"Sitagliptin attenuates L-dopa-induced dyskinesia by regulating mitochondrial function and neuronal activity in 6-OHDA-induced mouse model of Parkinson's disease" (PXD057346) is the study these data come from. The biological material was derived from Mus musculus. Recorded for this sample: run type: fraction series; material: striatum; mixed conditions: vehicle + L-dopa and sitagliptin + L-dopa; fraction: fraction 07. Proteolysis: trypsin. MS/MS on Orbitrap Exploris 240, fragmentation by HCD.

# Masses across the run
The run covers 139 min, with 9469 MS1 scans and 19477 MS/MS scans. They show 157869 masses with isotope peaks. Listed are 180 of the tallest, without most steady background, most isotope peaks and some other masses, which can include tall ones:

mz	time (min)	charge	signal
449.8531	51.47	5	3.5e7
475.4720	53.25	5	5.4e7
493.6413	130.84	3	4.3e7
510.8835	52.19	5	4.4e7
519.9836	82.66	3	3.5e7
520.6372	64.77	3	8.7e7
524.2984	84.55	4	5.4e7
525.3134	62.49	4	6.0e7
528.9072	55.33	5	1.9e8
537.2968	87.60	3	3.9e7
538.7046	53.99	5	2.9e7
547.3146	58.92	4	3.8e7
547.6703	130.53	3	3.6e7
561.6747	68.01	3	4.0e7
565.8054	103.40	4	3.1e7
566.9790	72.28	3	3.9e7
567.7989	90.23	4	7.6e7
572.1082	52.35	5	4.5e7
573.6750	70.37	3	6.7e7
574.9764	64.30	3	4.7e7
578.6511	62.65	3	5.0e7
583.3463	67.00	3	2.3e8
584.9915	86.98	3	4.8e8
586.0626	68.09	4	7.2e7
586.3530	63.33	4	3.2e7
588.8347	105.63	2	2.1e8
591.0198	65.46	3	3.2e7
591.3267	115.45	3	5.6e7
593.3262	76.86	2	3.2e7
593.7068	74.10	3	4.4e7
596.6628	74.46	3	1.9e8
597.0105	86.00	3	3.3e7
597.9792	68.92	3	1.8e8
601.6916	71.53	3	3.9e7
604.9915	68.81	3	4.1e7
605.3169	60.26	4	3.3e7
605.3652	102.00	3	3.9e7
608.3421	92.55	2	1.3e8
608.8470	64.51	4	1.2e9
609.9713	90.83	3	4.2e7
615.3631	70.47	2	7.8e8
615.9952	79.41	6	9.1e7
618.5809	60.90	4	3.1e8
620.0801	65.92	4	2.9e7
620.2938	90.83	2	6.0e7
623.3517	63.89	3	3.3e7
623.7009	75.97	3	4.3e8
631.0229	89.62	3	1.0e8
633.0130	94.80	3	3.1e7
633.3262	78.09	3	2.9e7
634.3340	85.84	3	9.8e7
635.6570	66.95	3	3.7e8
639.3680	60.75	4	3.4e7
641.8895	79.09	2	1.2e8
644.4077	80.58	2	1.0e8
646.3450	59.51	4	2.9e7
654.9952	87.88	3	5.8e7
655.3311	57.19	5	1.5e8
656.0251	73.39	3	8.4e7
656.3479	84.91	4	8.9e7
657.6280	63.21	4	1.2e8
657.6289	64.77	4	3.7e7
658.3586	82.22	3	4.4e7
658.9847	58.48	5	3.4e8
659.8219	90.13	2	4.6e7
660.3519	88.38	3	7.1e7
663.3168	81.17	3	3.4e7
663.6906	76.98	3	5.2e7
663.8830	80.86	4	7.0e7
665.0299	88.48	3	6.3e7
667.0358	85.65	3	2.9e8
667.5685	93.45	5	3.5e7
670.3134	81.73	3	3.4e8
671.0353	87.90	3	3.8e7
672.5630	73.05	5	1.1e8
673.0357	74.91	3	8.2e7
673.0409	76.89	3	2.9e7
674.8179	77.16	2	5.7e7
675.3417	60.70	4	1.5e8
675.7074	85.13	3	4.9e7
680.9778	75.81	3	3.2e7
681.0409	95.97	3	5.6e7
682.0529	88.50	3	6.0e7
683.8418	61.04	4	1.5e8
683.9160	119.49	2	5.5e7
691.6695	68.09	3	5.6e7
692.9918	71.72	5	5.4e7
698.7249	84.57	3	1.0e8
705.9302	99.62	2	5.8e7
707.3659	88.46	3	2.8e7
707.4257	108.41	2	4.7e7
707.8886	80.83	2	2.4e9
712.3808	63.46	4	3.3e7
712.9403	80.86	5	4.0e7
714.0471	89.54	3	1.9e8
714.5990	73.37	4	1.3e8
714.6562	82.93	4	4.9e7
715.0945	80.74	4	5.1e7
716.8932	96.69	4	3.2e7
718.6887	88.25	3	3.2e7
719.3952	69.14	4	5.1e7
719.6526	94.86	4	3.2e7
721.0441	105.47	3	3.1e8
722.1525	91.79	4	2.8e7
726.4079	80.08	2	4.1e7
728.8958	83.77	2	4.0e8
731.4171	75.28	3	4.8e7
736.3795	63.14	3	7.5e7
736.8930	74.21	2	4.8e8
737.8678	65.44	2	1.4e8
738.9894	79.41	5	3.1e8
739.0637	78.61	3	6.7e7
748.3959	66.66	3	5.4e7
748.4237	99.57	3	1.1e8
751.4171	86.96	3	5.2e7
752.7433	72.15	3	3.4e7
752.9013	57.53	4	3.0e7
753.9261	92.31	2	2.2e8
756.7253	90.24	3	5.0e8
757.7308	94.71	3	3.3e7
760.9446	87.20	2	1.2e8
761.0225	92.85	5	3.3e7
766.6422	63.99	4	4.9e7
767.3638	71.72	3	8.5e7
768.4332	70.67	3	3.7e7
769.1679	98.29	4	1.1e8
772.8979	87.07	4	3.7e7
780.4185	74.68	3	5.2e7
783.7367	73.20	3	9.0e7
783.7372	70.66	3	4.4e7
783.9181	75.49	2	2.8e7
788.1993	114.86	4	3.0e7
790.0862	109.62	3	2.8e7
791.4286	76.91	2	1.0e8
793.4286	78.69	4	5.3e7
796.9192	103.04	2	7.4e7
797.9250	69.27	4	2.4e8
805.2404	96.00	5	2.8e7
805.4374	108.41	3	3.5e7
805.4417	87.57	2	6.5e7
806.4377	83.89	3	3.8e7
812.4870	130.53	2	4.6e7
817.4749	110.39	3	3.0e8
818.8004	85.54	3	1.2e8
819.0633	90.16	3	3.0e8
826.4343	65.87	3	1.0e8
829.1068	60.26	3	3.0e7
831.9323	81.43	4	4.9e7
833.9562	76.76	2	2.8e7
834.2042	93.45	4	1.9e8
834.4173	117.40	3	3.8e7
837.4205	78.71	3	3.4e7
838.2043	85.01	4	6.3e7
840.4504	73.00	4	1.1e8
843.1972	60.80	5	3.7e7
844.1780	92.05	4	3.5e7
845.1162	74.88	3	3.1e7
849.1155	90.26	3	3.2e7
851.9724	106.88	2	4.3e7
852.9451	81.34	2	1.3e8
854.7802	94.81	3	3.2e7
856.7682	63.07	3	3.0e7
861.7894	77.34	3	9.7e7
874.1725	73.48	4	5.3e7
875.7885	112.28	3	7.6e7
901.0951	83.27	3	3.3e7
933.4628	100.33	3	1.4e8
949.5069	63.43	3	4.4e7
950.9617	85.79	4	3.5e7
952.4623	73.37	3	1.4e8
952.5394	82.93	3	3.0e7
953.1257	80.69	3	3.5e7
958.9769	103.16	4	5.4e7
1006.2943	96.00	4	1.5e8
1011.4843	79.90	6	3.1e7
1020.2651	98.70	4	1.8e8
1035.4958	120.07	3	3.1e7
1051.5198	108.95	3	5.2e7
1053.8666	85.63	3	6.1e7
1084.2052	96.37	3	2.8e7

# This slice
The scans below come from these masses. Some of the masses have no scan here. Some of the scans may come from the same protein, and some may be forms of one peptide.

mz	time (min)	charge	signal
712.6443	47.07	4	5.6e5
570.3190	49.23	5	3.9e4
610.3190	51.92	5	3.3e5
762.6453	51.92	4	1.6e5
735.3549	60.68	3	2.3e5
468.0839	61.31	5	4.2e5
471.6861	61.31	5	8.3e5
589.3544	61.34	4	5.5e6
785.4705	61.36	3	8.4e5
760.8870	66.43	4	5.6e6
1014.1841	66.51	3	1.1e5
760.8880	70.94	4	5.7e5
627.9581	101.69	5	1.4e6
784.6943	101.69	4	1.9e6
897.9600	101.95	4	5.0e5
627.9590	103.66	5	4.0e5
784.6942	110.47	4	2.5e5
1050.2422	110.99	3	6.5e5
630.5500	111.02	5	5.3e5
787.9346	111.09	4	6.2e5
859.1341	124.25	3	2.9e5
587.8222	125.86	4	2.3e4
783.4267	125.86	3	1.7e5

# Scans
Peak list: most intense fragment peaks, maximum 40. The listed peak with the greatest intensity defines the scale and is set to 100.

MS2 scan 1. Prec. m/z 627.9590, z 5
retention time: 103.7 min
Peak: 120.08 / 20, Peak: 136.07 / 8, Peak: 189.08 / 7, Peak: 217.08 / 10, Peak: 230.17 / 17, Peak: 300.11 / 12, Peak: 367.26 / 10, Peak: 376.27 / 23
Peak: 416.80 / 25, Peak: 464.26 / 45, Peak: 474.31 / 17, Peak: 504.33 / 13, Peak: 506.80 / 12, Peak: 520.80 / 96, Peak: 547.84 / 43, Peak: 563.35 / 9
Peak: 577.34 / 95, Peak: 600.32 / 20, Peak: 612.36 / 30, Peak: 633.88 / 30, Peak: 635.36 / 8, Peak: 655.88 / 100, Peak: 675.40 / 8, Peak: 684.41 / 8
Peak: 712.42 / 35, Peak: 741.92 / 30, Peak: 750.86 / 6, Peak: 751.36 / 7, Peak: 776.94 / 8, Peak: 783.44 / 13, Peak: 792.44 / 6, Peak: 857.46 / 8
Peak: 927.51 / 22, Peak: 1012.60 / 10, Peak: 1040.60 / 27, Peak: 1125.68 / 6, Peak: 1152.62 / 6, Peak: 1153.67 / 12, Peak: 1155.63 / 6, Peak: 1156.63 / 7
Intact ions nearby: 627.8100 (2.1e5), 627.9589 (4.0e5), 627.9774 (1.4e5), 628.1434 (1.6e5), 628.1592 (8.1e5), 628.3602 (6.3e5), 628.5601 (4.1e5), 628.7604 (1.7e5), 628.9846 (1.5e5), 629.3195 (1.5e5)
Peak annotations: 655.88 y7^2+ | 520.80 b7^2+ | 577.34 b8^2+ | 464.26 b6^2+ | 547.84 y5^2+ | 712.42 y8^2+ | 741.92 b11^2+ | 612.36 y6^2+ | 633.88 b9^2+ | 1040.60 b7 | 416.80 y3^2+ | 376.27 y1 | 927.51 b6 | 120.08 immonium F | 474.31 y4^2+ | 230.17 tag ion | 783.44 b12-H2O^2+ | 1153.67 b8 | 217.08 int TD | 1012.60 a7 | 367.26 y2^2+ | 776.94 y9^2+ | 684.41 b10^2+ | 675.40 b10-H2O^2+ | 189.08 int TD-CO | 1125.68 a8 | 792.44 b12^2+
Top candidate: [+229.1629]-RMEPIAIIITDTEISEFDVK[+229.1629]K[+229.1629] (99%)
Protein: A-kinase anchor protein 5 (Akap5, D3YVF0)

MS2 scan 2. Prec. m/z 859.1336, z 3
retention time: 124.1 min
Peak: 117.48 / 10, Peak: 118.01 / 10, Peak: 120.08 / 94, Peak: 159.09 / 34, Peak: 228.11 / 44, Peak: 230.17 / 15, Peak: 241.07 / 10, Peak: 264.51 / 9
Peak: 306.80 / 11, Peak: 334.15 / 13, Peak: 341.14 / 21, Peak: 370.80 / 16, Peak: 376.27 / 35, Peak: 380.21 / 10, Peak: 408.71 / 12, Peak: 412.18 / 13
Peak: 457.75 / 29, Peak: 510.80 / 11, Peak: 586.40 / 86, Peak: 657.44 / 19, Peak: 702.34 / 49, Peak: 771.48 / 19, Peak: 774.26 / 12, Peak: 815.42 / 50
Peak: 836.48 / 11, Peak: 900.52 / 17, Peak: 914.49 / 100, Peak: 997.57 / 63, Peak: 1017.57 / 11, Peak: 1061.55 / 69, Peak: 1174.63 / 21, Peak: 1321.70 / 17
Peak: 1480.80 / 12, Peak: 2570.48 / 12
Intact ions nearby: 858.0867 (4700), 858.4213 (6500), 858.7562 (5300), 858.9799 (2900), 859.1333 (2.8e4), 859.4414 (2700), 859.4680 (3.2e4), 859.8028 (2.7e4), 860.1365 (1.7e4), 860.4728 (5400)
Peak annotations: 914.49 b5 | 120.08 immonium F | 586.40 y3 | 1061.55 b6 | 997.57 y7 | 815.42 b4 | 702.34 b3 | 376.27 y1 | 159.09 immonium W | 457.75 b5^2+ | 341.14 int PEN | 1174.63 b7 | 657.44 y4 | 771.48 y5 | 900.52 y6 | 1321.70 b8 | 230.17 tag ion | 334.15 int FW | 412.18 int APEN
Top candidate: [+229.1629]-K[+100.0160]EDLVFIFWAPENAPLK[+229.1629] (90%)
Protein: Cofilin-1 (Cfl1, P18760)

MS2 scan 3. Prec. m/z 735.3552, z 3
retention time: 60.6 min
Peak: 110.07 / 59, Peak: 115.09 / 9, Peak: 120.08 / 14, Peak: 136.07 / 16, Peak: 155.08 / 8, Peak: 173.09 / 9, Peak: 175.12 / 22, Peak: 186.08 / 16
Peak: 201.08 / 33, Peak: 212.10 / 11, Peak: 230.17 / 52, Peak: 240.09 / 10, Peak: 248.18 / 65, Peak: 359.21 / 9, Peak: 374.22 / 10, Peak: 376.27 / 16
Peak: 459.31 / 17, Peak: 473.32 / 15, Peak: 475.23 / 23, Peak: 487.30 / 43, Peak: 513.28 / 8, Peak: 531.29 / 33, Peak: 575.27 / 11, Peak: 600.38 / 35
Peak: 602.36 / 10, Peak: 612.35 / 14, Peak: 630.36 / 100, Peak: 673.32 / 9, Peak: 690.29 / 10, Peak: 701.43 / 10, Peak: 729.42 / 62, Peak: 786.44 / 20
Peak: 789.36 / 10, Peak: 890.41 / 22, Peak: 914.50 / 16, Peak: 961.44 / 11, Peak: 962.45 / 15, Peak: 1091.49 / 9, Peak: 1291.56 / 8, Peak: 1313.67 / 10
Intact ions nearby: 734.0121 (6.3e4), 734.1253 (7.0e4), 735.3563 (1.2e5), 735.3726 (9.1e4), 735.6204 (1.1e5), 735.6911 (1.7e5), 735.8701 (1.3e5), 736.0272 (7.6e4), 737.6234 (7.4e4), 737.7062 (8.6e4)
Peak annotations: 630.36 b4 | 729.42 b5 | 230.17 tag ion | 201.08 y2-H2O | 531.29 b3 | 890.41 y8 | 786.44 b6 | 186.08 int GQ | 914.50 b7 | 612.35 b4-H2O | 575.27 y5 | 961.44 y9 | 690.29 y6 | 789.36 y7 | 602.36 a4 | 701.43 a5 | 173.09 int AT | 359.21 b1 | 513.28 b3-H2O | 155.08 int AT-H2O
Top candidate: [+229.1629]-EATVVGQAEEATVDRAEEA (99%)
Protein: A-kinase anchor protein 5 (Akap5, D3YVF0)

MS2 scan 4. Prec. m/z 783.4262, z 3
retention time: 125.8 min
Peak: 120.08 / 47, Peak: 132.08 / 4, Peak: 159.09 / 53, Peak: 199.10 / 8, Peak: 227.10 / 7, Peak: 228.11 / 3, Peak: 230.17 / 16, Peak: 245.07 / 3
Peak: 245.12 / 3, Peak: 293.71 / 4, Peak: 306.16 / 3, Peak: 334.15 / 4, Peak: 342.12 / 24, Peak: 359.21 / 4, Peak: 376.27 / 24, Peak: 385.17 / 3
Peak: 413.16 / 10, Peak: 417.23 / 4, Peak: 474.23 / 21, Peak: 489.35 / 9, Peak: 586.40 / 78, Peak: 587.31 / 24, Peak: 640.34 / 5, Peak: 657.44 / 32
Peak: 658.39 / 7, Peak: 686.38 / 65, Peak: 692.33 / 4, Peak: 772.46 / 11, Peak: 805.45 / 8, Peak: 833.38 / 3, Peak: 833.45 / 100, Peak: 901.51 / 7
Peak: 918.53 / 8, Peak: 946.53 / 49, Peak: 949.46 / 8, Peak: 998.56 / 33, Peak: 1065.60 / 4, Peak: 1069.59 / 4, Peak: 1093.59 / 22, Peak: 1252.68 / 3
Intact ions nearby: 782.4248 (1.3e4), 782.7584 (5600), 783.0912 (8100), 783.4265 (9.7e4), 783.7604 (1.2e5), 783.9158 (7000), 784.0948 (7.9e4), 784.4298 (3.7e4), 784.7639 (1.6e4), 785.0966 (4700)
Against scan 2, the neutral mass is about 227.12 Da lighter. Recurring here: that scan's y1, y3 and y4.
Peak annotations: 833.45 b5 | 586.40 y3 | 686.38 b4 | 159.09 immonium W | 946.53 b6 | 120.08 immonium F | 998.56 y7 | 657.44 y4 | 342.12 int PEN[+0.9840] | 376.27 y1 | 587.31 b3 | 1093.59 b7 | 474.23 b2 | 230.17 tag ion | 772.46 y5 | 413.16 int APEN[+0.9840] | 489.35 y2 | 199.10 int PE-CO | 805.45 a5 | 918.53 a6 | 227.10 int PE | 658.39 a4 | 901.51 y6 | 359.21 b1 | 293.71 y3^2+ | 334.15 int FW | 1065.60 a7 | 1069.59 y8 | 306.16 int FW-CO | 245.07 int EN[+0.9840]
Top candidate: [+229.1629]-EDLVFIFWAPEN[+0.9840]APLK[+229.1629] (99%)
Protein: Cofilin-1 (Cfl1, P18760)

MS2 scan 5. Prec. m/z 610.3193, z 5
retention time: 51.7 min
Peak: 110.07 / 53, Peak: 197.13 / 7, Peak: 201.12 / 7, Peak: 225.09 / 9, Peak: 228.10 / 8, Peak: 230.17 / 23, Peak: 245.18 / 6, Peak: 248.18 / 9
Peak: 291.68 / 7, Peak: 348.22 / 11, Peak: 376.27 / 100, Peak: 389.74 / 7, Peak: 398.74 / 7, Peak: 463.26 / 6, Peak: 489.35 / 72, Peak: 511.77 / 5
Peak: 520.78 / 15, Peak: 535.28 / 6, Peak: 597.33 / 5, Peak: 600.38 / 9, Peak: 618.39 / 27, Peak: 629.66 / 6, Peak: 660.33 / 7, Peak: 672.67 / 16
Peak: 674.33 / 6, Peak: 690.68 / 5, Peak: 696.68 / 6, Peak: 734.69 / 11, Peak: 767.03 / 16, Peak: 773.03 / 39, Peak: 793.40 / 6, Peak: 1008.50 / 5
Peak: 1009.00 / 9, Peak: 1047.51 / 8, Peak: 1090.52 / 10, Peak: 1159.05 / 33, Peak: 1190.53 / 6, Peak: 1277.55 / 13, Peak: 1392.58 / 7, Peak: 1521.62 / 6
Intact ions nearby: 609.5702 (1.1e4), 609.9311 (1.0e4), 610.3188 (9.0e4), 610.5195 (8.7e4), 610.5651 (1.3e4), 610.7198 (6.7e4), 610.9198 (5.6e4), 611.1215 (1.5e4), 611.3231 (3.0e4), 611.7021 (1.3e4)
Peak annotations: 376.27 y1 | 489.35 y2 | 110.07 immonium H | 773.03 b19^3+ | 1159.05 b19^2+ | 618.39 y3 | 230.17 tag ion | 672.67 b16^3+ | 520.78 b7^2+ | 734.69 b18^3+ | 348.22 b4^2+ | 600.38 y3-H2O | 1009.00 b16^2+ isotope | 225.09 b2 | 389.74 b5-H2O^2+ | 291.68 b3^2+ | 398.74 b5^2+ | 463.26 b6^2+ | 674.33 b10^2+ | 793.40 b12-NH3^2+ | 629.66 b15^3+ | 245.18 y2^2+ | 1008.50 b16^2+ | 511.77 b7-H2O^2+
Top candidate: HSK[+229.1629]LTEDSGYVRVQGEADDLEIK[+229.1629] (99%)
Protein: A-kinase anchor protein 5 (Akap5, D3YVF0)

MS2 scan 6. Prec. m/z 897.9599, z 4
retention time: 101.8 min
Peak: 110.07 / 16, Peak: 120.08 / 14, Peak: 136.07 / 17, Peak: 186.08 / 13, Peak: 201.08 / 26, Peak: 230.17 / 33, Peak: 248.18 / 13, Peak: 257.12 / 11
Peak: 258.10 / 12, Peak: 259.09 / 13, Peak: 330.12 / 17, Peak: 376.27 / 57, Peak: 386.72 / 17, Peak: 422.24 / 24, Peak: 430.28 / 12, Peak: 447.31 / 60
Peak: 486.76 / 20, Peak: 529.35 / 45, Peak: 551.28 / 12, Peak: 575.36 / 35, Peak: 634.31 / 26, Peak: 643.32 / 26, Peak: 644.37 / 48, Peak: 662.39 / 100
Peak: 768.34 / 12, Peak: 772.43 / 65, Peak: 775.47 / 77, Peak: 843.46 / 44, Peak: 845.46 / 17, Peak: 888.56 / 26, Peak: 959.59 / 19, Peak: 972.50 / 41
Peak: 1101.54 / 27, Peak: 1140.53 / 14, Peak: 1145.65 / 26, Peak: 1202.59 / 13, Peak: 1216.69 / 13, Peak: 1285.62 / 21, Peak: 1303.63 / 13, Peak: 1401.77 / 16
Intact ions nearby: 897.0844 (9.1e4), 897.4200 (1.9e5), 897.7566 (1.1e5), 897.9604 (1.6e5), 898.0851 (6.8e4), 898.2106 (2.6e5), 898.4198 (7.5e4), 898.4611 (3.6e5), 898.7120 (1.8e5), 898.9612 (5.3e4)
Peak annotations: 662.39 y4 | 775.47 y5 | 772.43 b5 | 447.31 y2 | 376.27 y1 | 644.37 b4 | 529.35 b3 | 843.46 b6 | 972.50 b7 | 575.36 y3 | 230.17 tag ion | 1101.54 b8 | 201.08 int AE | 1145.65 y9 | 888.56 y6 | 1285.62 b10-H2O | 959.59 y7 | 330.12 int AEE | 1401.77 y12 | 259.09 int EE | 1303.63 b10 | 186.08 int GQ | 1202.59 b9 | 1216.69 y10 | 258.10 int AGE | 430.28 b2 | 257.12 int GQA
Top candidate: [+229.1629]-VTVDQAEETTVGQAEEATVGQAGEAILSQAK[+229.1629] (99%)
Protein: A-kinase anchor protein 5 (Akap5, D3YVF0)

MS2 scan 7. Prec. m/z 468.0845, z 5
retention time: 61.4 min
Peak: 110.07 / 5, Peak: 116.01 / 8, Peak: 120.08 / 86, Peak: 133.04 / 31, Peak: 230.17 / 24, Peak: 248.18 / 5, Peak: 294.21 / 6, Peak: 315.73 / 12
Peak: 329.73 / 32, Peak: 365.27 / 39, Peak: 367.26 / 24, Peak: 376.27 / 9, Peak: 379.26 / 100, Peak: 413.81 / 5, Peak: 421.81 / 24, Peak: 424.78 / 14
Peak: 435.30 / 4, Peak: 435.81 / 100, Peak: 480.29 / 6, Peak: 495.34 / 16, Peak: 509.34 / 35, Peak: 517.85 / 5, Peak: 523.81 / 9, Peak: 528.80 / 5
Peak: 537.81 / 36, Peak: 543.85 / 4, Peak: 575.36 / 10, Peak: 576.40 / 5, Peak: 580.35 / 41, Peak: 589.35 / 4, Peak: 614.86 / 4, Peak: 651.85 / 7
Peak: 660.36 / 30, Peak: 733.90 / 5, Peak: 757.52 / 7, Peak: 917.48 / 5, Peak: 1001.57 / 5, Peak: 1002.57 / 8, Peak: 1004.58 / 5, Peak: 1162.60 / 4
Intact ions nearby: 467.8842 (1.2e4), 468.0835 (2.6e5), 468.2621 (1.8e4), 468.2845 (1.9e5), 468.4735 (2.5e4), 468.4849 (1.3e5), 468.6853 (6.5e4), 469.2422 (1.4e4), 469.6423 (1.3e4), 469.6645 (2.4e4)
Peak annotations: 435.81 b4^2+ | 379.26 b3^2+ | 120.08 immonium F | 580.35 y6^2+ | 509.34 b5^2+ | 329.73 b2^2+ | 133.04 immonium C(cam) | 660.36 y7^2+ | 367.26 y2^2+ | 230.17 tag ion | 424.78 y3^2+ | 376.27 y1 | 523.81 y5^2+ | 651.85 y7-NH3^2+ | 757.52 b3 | 480.29 y4^2+ | 294.21 b1^2+ | 733.90 y8^2+ | 589.35 b6^2+
Top candidate: [+229.1629]-K[+229.1629]AVLFC[+57.0215]LSE[-18.0106]DK[+229.1629]K[+229.1629] (55%) / [+229.1629]-K[+229.1629]AVLFC[+57.0215]LS[-18.0106]EDK[+229.1629]K[+229.1629] (30%) / another sequence or form (15%)
Protein: Cofilin-1 (Cfl1, P18760)

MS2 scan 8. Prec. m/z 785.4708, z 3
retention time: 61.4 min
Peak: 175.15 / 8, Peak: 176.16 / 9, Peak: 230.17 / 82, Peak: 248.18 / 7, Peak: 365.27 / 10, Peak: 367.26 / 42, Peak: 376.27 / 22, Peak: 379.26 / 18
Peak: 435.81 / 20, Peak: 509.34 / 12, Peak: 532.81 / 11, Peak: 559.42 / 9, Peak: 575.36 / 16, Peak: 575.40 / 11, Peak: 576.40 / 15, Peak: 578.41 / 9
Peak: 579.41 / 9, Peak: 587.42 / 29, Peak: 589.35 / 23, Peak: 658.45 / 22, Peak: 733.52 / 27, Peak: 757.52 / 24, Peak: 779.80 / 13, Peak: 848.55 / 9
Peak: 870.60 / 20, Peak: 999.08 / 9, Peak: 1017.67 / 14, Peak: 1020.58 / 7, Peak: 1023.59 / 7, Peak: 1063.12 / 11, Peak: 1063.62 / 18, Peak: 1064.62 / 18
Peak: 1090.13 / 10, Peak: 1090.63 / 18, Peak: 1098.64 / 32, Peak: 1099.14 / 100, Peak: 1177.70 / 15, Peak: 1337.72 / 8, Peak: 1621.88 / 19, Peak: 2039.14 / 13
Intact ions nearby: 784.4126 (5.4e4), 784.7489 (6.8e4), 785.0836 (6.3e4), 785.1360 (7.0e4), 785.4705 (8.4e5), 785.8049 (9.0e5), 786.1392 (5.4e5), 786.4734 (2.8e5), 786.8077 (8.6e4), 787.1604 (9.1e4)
Peak annotations: 230.17 tag ion | 367.26 y2^2+ | 587.42 b1 | 733.52 y2 | 757.52 b3 | 589.35 b6^2+ | 658.45 b2 | 376.27 y1 | 435.81 b4^2+ | 870.60 b4 | 1621.88 b10 | 379.26 b3^2+ | 1064.62 y5 | 1177.70 b6 | 1017.67 b5 | 779.80 prec-NH3^3+ | 509.34 b5^2+ | 532.81 y5^2+ | 848.55 y3 | 559.42 a1 | 1337.72 y7
Top candidate: [+229.1629]-K[+229.1629]AVLFC[+57.0215]LSEDK[+229.1629]K[+229.1629] (99%)
Protein: Cofilin-1 (Cfl1, P18760)

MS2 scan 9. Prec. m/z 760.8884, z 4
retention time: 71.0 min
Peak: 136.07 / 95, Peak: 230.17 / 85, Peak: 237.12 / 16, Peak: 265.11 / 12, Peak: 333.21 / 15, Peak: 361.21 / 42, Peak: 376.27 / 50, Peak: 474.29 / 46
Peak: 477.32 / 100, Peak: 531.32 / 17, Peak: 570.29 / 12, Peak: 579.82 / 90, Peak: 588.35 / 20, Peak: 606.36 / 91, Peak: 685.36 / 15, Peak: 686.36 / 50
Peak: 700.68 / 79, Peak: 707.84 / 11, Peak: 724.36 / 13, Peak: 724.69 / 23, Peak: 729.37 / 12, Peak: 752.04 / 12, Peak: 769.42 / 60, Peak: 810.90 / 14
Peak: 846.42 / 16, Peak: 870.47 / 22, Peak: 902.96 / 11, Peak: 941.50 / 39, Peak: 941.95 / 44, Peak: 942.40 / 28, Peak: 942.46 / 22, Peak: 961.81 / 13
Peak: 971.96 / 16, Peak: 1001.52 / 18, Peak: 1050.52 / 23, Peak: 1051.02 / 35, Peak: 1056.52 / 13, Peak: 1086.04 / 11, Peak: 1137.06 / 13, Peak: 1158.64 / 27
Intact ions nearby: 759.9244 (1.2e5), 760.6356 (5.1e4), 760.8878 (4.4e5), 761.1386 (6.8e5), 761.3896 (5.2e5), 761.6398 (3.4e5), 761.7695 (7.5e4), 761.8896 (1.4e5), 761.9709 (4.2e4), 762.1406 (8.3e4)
Peak annotations: 477.32 y2 | 136.07 immonium Y | 606.36 y3 | 579.82 b6^2+ | 230.17 tag ion | 700.68 b13^3+ | 769.42 y4 | 376.27 y1 | 686.36 b4 | 474.29 b2 | 941.95 y13^2+ | 361.21 b1 | 941.50 y6 | 1051.02 b13^2+ isotope | 1158.64 b6 | 724.69 b14^3+ isotope | 1050.52 b13^2+ | 870.47 y5 | 588.35 y3-H2O | 237.12 int TY-CO | 846.42 b10-NH3^2+ | 333.21 a1 | 685.36 int PDK[+229.1629]D | 810.90 b9-NH3^2+ | 724.36 b14^3+ | 1056.52 y7 | 265.11 int TY | 570.29 b10^3+ | 729.37 b8-NH3^2+ | 902.96 b11-NH3^2+ | 1086.04 b14^2+
Top candidate: [+229.1629]-MLPDK[+229.1629]DC[+57.0215]RYALYDATYETK[+229.1629] (99%)
Protein: Cofilin-1 (Cfl1, P18760)

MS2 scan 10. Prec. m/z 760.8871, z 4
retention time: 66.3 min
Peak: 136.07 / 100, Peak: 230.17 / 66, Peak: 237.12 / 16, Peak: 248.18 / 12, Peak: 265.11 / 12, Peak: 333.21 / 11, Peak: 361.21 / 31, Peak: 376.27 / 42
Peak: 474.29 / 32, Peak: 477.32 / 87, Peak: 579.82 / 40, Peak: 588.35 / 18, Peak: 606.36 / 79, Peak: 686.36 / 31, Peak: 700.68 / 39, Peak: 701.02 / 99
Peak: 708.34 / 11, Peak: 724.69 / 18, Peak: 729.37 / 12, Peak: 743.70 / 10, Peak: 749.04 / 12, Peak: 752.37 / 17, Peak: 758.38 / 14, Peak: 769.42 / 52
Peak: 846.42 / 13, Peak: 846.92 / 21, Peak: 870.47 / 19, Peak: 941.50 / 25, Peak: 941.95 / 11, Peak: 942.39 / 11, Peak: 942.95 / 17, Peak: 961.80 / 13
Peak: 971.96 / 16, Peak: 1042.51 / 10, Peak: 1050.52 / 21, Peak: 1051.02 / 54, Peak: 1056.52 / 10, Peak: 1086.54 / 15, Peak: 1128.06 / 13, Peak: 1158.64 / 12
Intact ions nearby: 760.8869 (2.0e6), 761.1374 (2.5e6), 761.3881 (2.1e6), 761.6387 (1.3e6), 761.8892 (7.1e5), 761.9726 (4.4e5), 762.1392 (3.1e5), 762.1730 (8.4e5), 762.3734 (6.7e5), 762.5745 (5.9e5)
Same precursor as scan 9, but 5 min earlier. The peaks in common include that scan's y1, y2, y3, y4, y5, y6, y7 and y13^2+.
Peak annotations: 136.07 immonium Y | 477.32 y2 | 606.36 y3 | 230.17 tag ion | 769.42 y4 | 376.27 y1 | 579.82 b6^2+ | 700.68 b13^3+ | 474.29 b2 | 686.36 b4 | 361.21 b1 | 941.50 y6 | 846.92 b10-NH3^2+ isotope | 1050.52 b13^2+ | 870.47 y5 | 588.35 y3-H2O | 237.12 int TY-CO | 1128.06 b15-NH3^2+ | 846.42 b10-NH3^2+ | 1158.64 b6 | 265.11 int TY | 729.37 b8-NH3^2+ | 941.95 y13^2+ | 333.21 a1 | 1056.52 y7
Top candidate: [+229.1629]-MLPDK[+229.1629]DC[+57.0215]RYALYDATYETK[+229.1629] (99%)
Protein: Cofilin-1 (Cfl1, P18760)

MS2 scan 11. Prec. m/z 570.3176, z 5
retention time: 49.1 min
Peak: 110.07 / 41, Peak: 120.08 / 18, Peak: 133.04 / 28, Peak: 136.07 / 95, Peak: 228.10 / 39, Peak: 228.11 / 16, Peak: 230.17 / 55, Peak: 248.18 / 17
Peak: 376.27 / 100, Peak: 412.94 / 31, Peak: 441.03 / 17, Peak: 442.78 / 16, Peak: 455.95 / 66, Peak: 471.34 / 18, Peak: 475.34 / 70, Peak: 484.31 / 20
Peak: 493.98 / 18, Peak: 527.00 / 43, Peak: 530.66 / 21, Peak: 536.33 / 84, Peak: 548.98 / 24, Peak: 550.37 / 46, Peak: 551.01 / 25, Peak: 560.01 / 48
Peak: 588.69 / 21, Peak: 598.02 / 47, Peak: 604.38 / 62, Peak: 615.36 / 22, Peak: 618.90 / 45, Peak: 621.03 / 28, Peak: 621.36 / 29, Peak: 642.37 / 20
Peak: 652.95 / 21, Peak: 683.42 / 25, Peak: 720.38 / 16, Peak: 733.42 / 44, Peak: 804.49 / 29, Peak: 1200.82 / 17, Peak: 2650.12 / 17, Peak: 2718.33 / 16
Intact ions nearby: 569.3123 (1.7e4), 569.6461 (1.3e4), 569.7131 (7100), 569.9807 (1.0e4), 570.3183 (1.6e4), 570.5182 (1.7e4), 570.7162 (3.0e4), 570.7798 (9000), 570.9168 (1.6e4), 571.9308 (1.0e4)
Peak annotations: 376.27 y1 | 136.07 immonium Y | 536.33 b10^3+ | 475.34 y2 | 455.95 b8^3+ | 604.38 y3 | 230.17 tag ion | 560.01 b11^3+ | 598.02 b12^3+ | 550.37 b6^2+ | 618.90 b7^2+ | 733.42 y4 | 110.07 immonium H | 412.94 b7^3+ | 133.04 immonium C(cam) | 683.42 b8^2+ | 471.34 b2
Top candidate: K[+229.1629]LTGIK[+229.1629]HELQANC[+57.0215]YEEVK[+229.1629] (55%) / [+229.1629]-KLTGIK[+229.1629]HELQANC[+57.0215]YEEVK[+229.1629] (45%)
Protein: Cofilin-1 (Cfl1, P18760)

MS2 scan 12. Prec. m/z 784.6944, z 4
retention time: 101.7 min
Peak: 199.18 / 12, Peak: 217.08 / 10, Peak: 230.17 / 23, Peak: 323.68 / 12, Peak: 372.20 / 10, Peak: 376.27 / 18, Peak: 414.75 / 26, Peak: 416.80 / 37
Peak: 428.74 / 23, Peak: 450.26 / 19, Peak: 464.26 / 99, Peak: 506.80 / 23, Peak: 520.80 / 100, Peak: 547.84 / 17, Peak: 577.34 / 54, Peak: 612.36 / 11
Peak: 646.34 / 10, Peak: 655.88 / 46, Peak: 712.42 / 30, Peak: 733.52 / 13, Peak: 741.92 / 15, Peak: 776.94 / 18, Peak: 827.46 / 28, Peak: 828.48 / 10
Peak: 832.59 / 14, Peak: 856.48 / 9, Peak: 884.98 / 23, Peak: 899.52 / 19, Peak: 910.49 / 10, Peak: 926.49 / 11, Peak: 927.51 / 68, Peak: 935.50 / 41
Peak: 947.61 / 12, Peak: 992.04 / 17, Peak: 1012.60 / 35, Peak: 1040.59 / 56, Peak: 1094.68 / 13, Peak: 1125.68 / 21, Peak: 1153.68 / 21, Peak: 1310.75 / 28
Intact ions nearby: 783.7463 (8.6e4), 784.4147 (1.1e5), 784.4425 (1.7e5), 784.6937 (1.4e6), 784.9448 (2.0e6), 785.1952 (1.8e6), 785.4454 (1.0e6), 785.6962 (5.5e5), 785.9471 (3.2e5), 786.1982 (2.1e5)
Same neutral mass as scan 1, in a different charge state, but 2 min earlier. The peaks in common include scan 1's b11^2+, y1, y3^2+, y5^2+, y6^2+, y7^2+, y8^2+ and y9^2+.
Peak annotations: 520.80 b7^2+ | 464.26 b6^2+ | 927.51 b6 | 1040.59 b7 | 577.34 b8^2+ | 655.88 y7^2+ | 935.50 y12^2+ | 416.80 y3^2+ | 1012.60 a7 | 712.42 y8^2+ | 1310.75 y7 | 827.46 y10^2+ | 230.17 tag ion | 884.98 y11^2+ | 428.74 b5^2+ | 1153.68 b8 | 1125.68 a8 | 899.52 a6 | 376.27 y1 | 776.94 y9^2+ | 992.04 y13^2+ | 547.84 y5^2+ | 741.92 b11^2+ | 832.59 y3 | 1094.68 y5 | 733.52 y2 | 323.68 b3^2+ | 947.61 y4 | 612.36 y6^2+ | 926.49 y12-H2O^2+ | 372.20 b4^2+ | 828.48 a5 | 646.34 b3 | 910.49 b6-NH3 | 217.08 int TD | 856.48 b5
Top candidate: [+229.1629]-RMEPIAIIITDTEISEFDVK[+229.1629]K[+229.1629] (99%)
Protein: A-kinase anchor protein 5 (Akap5, D3YVF0)

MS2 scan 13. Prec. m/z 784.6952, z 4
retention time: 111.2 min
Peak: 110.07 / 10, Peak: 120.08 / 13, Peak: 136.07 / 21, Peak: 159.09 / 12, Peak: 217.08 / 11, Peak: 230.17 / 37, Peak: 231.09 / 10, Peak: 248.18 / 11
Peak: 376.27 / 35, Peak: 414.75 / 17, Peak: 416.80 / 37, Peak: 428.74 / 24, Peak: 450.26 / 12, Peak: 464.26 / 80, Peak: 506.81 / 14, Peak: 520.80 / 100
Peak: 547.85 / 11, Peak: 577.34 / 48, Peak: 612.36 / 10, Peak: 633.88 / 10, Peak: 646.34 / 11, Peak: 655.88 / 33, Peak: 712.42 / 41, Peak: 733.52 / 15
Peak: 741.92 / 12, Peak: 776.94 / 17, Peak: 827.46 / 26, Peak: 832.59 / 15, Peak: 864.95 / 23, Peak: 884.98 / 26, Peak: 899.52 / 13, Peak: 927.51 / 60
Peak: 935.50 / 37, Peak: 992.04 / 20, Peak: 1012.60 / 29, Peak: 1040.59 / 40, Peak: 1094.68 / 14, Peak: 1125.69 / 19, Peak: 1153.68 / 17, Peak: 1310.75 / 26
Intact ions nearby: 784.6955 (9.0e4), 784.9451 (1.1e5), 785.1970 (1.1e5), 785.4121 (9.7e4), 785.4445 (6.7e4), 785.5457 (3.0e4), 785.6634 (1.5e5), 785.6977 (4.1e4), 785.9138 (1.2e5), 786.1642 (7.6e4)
The same precursor as scan 12, but 9 min later. The peaks in common include that scan's y7, y7^2+, y8^2+, y9^2+, y10^2+, y11^2+, y12^2+ and y13^2+.
Peak annotations: 520.80 b7^2+ | 464.26 b6^2+ | 927.51 b6 | 577.34 b8^2+ | 712.42 y8^2+ | 1040.59 b7 | 935.50 y12^2+ | 230.17 tag ion | 416.80 y3^2+ | 376.27 y1 | 655.88 y7^2+ | 1012.60 a7 | 1310.75 y7 | 884.98 y11^2+ | 827.46 y10^2+ | 428.74 b5^2+ | 992.04 y13^2+ | 1125.69 a8 | 776.94 y9^2+ | 1153.68 b8 | 832.59 y3 | 733.52 y2 | 1094.68 y5 | 120.08 immonium F | 899.52 a6 | 741.92 b11^2+ | 547.85 y5^2+ | 646.34 b3 | 217.08 int TD | 633.88 b9^2+ | 231.09 int TE | 612.36 y6^2+
Top candidate: [+229.1629]-RMEPIAIIITDTEISEFDVK[+229.1629]K[+229.1629] (99%)
Protein: A-kinase anchor protein 5 (Akap5, D3YVF0)

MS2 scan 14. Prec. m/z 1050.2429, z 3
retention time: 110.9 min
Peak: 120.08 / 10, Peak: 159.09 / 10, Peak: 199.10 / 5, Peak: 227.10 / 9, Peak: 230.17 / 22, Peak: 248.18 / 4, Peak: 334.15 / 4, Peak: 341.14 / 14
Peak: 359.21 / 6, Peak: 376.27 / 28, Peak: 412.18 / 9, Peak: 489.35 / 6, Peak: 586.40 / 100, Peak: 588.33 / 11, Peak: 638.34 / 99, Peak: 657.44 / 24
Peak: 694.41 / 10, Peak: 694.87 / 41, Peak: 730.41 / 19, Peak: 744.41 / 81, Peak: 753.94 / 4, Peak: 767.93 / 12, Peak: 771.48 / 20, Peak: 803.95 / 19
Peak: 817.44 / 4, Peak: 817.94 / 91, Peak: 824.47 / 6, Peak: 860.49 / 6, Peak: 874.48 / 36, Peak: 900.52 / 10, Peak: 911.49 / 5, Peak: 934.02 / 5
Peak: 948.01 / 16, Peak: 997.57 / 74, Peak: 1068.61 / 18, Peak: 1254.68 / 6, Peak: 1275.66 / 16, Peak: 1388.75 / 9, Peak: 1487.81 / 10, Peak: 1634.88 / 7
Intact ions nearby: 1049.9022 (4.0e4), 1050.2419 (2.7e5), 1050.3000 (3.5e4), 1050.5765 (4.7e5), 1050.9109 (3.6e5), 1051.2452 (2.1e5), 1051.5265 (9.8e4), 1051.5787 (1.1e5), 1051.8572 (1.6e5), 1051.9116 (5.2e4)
Compared with scan 2, this peptide measures about 573.33 Da heavier. The peaks in common include that scan's y1, y3, y4, y5, y6 and y7. Moved by the same mass, divided by the ion's charge: scan 2's b3 to 1275.66 (b6 here), b4 to 1388.75 (b7 here), b5 to 1487.81 (b8 here), b5^2+ to 744.41 (b8^2+ here), b6 to 1634.88 (b9 here).
Peak annotations: 586.40 y3 | 638.34 b6^2+ | 817.94 b9^2+ | 744.41 b8^2+ | 997.57 y7 | 694.87 b7^2+ | 874.48 b10^2+ | 376.27 y1 | 657.44 y4 | 230.17 tag ion | 771.48 y5 | 1068.61 y8 | 1275.66 b6 | 948.01 b11^2+ | 341.14 int PEN | 900.52 y6 | 159.09 immonium W | 1487.81 b8 | 120.08 immonium F | 227.10 int PE | 412.18 int APEN | 1388.75 b7 | 1634.88 b9 | 1254.68 y9 | 489.35 y2 | 359.21 b1 | 199.10 int PE-CO | 334.15 int FW
Top candidate: [+229.1629]-ESK[+100.0160]K[+229.1629]EDLVFIFWAPENAPLK[+229.1629] (85%) / another sequence or form (15%)
Protein: Cofilin-1 (Cfl1, P18760)

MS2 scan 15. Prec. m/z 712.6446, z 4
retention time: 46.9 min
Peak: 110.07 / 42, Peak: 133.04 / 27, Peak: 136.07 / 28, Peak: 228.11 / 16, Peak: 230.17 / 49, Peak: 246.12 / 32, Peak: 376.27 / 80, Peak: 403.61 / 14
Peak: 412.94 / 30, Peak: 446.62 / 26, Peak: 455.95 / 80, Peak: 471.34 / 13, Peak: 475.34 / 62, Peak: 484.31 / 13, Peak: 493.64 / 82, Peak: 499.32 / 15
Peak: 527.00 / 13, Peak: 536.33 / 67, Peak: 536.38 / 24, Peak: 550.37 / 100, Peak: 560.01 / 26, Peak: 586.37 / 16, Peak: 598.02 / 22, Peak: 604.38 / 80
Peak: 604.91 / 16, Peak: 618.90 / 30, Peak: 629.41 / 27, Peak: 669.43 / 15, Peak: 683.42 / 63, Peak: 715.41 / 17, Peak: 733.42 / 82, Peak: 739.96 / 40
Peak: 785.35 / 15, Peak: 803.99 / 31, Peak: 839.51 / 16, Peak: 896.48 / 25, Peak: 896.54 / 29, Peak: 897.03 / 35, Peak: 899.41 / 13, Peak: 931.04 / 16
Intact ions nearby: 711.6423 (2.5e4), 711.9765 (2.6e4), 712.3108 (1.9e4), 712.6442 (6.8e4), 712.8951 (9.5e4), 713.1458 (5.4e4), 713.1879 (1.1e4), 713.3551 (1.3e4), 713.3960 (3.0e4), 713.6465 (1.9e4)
Peak annotations: 550.37 b6^2+ | 493.64 b9^3+ | 733.42 y4 | 455.95 b8^3+ | 604.38 y3 | 376.27 y1 | 536.33 b10^3+ | 683.42 b8^2+ | 475.34 y2 | 230.17 tag ion | 110.07 immonium H | 739.96 b9^2+ | 803.99 b10^2+ | 412.94 b7^3+ | 618.90 b7^2+ | 136.07 immonium Y | 629.41 b4 | 133.04 immonium C(cam) | 560.01 b11^3+ | 896.48 y5 | 598.02 b12^3+ | 715.41 y4-H2O | 839.51 b11^2+ | 586.37 y3-H2O | 471.34 b2
Top candidate: K[+229.1629]LTGIK[+229.1629]HELQANC[+57.0215]YEEVK[+229.1629] (75%) / [+229.1629]-KLTGIK[+229.1629]HELQANC[+57.0215]YEEVK[+229.1629] (25%)
Protein: Cofilin-1 (Cfl1, P18760)

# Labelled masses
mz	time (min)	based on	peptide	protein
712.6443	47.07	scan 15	K[+229.1629]LTGIK[+229.1629]HELQANC[+57.0215]YEEVK[+229.1629] (site uncertain)	Cfl1
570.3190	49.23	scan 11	K[+229.1629]LTGIK[+229.1629]HELQANC[+57.0215]YEEVK[+229.1629] (site uncertain)	Cfl1
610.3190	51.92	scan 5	HSK[+229.1629]LTEDSGYVRVQGEADDLEIK[+229.1629]	Akap5
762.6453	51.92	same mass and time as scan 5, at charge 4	HSK[+229.1629]LTEDSGYVRVQGEADDLEIK[+229.1629]	Akap5
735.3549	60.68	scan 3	[+229.1629]-EATVVGQAEEATVDRAEEA	Akap5
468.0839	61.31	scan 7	[+229.1629]-K[+229.1629]AVLFC[+57.0215]LSE[-18.0106]DK[+229.1629]K[+229.1629] (site uncertain)	Cfl1
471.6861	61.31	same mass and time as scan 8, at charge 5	[+229.1629]-K[+229.1629]AVLFC[+57.0215]LSEDK[+229.1629]K[+229.1629]	Cfl1
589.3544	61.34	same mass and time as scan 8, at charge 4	[+229.1629]-K[+229.1629]AVLFC[+57.0215]LSEDK[+229.1629]K[+229.1629]	Cfl1
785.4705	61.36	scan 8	[+229.1629]-K[+229.1629]AVLFC[+57.0215]LSEDK[+229.1629]K[+229.1629]	Cfl1
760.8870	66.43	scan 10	[+229.1629]-MLPDK[+229.1629]DC[+57.0215]RYALYDATYETK[+229.1629]	Cfl1
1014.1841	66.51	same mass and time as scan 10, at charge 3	[+229.1629]-MLPDK[+229.1629]DC[+57.0215]RYALYDATYETK[+229.1629]	Cfl1
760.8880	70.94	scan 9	[+229.1629]-MLPDK[+229.1629]DC[+57.0215]RYALYDATYETK[+229.1629]	Cfl1
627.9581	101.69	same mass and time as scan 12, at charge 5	[+229.1629]-RMEPIAIIITDTEISEFDVK[+229.1629]K[+229.1629]	Akap5
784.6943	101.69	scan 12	[+229.1629]-RMEPIAIIITDTEISEFDVK[+229.1629]K[+229.1629]	Akap5
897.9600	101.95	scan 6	[+229.1629]-VTVDQAEETTVGQAEEATVGQAGEAILSQAK[+229.1629]	Akap5
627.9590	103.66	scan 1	[+229.1629]-RMEPIAIIITDTEISEFDVK[+229.1629]K[+229.1629]	Akap5
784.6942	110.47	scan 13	[+229.1629]-RMEPIAIIITDTEISEFDVK[+229.1629]K[+229.1629]	Akap5
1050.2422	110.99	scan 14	[+229.1629]-ESK[+100.0160]K[+229.1629]EDLVFIFWAPENAPLK[+229.1629]	Cfl1
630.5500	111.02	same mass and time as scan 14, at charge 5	[+229.1629]-ESK[+100.0160]K[+229.1629]EDLVFIFWAPENAPLK[+229.1629]	Cfl1
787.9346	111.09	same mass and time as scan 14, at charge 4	[+229.1629]-ESK[+100.0160]K[+229.1629]EDLVFIFWAPENAPLK[+229.1629]	Cfl1
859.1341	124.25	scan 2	[+229.1629]-K[+100.0160]EDLVFIFWAPENAPLK[+229.1629]	Cfl1
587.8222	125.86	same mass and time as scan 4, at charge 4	[+229.1629]-EDLVFIFWAPEN[+0.9840]APLK[+229.1629]	Cfl1
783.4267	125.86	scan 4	[+229.1629]-EDLVFIFWAPEN[+0.9840]APLK[+229.1629]	Cfl1

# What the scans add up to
- Scans 1, 3, 5, 6, 12 and 13: 4 peptides of A-kinase anchor protein 5 (Akap5, D3YVF0). These scans cover residues 135-157, 394-443 and 652-672 of its 745 residues.
- Scans 2, 4, 7, 8, 9, 10, 11, 14 and 15: 6 peptides of Cofilin-1 (Cfl1, P18760). These scans cover residues 34-45, 74-112 and 127-144 of its 166 residues.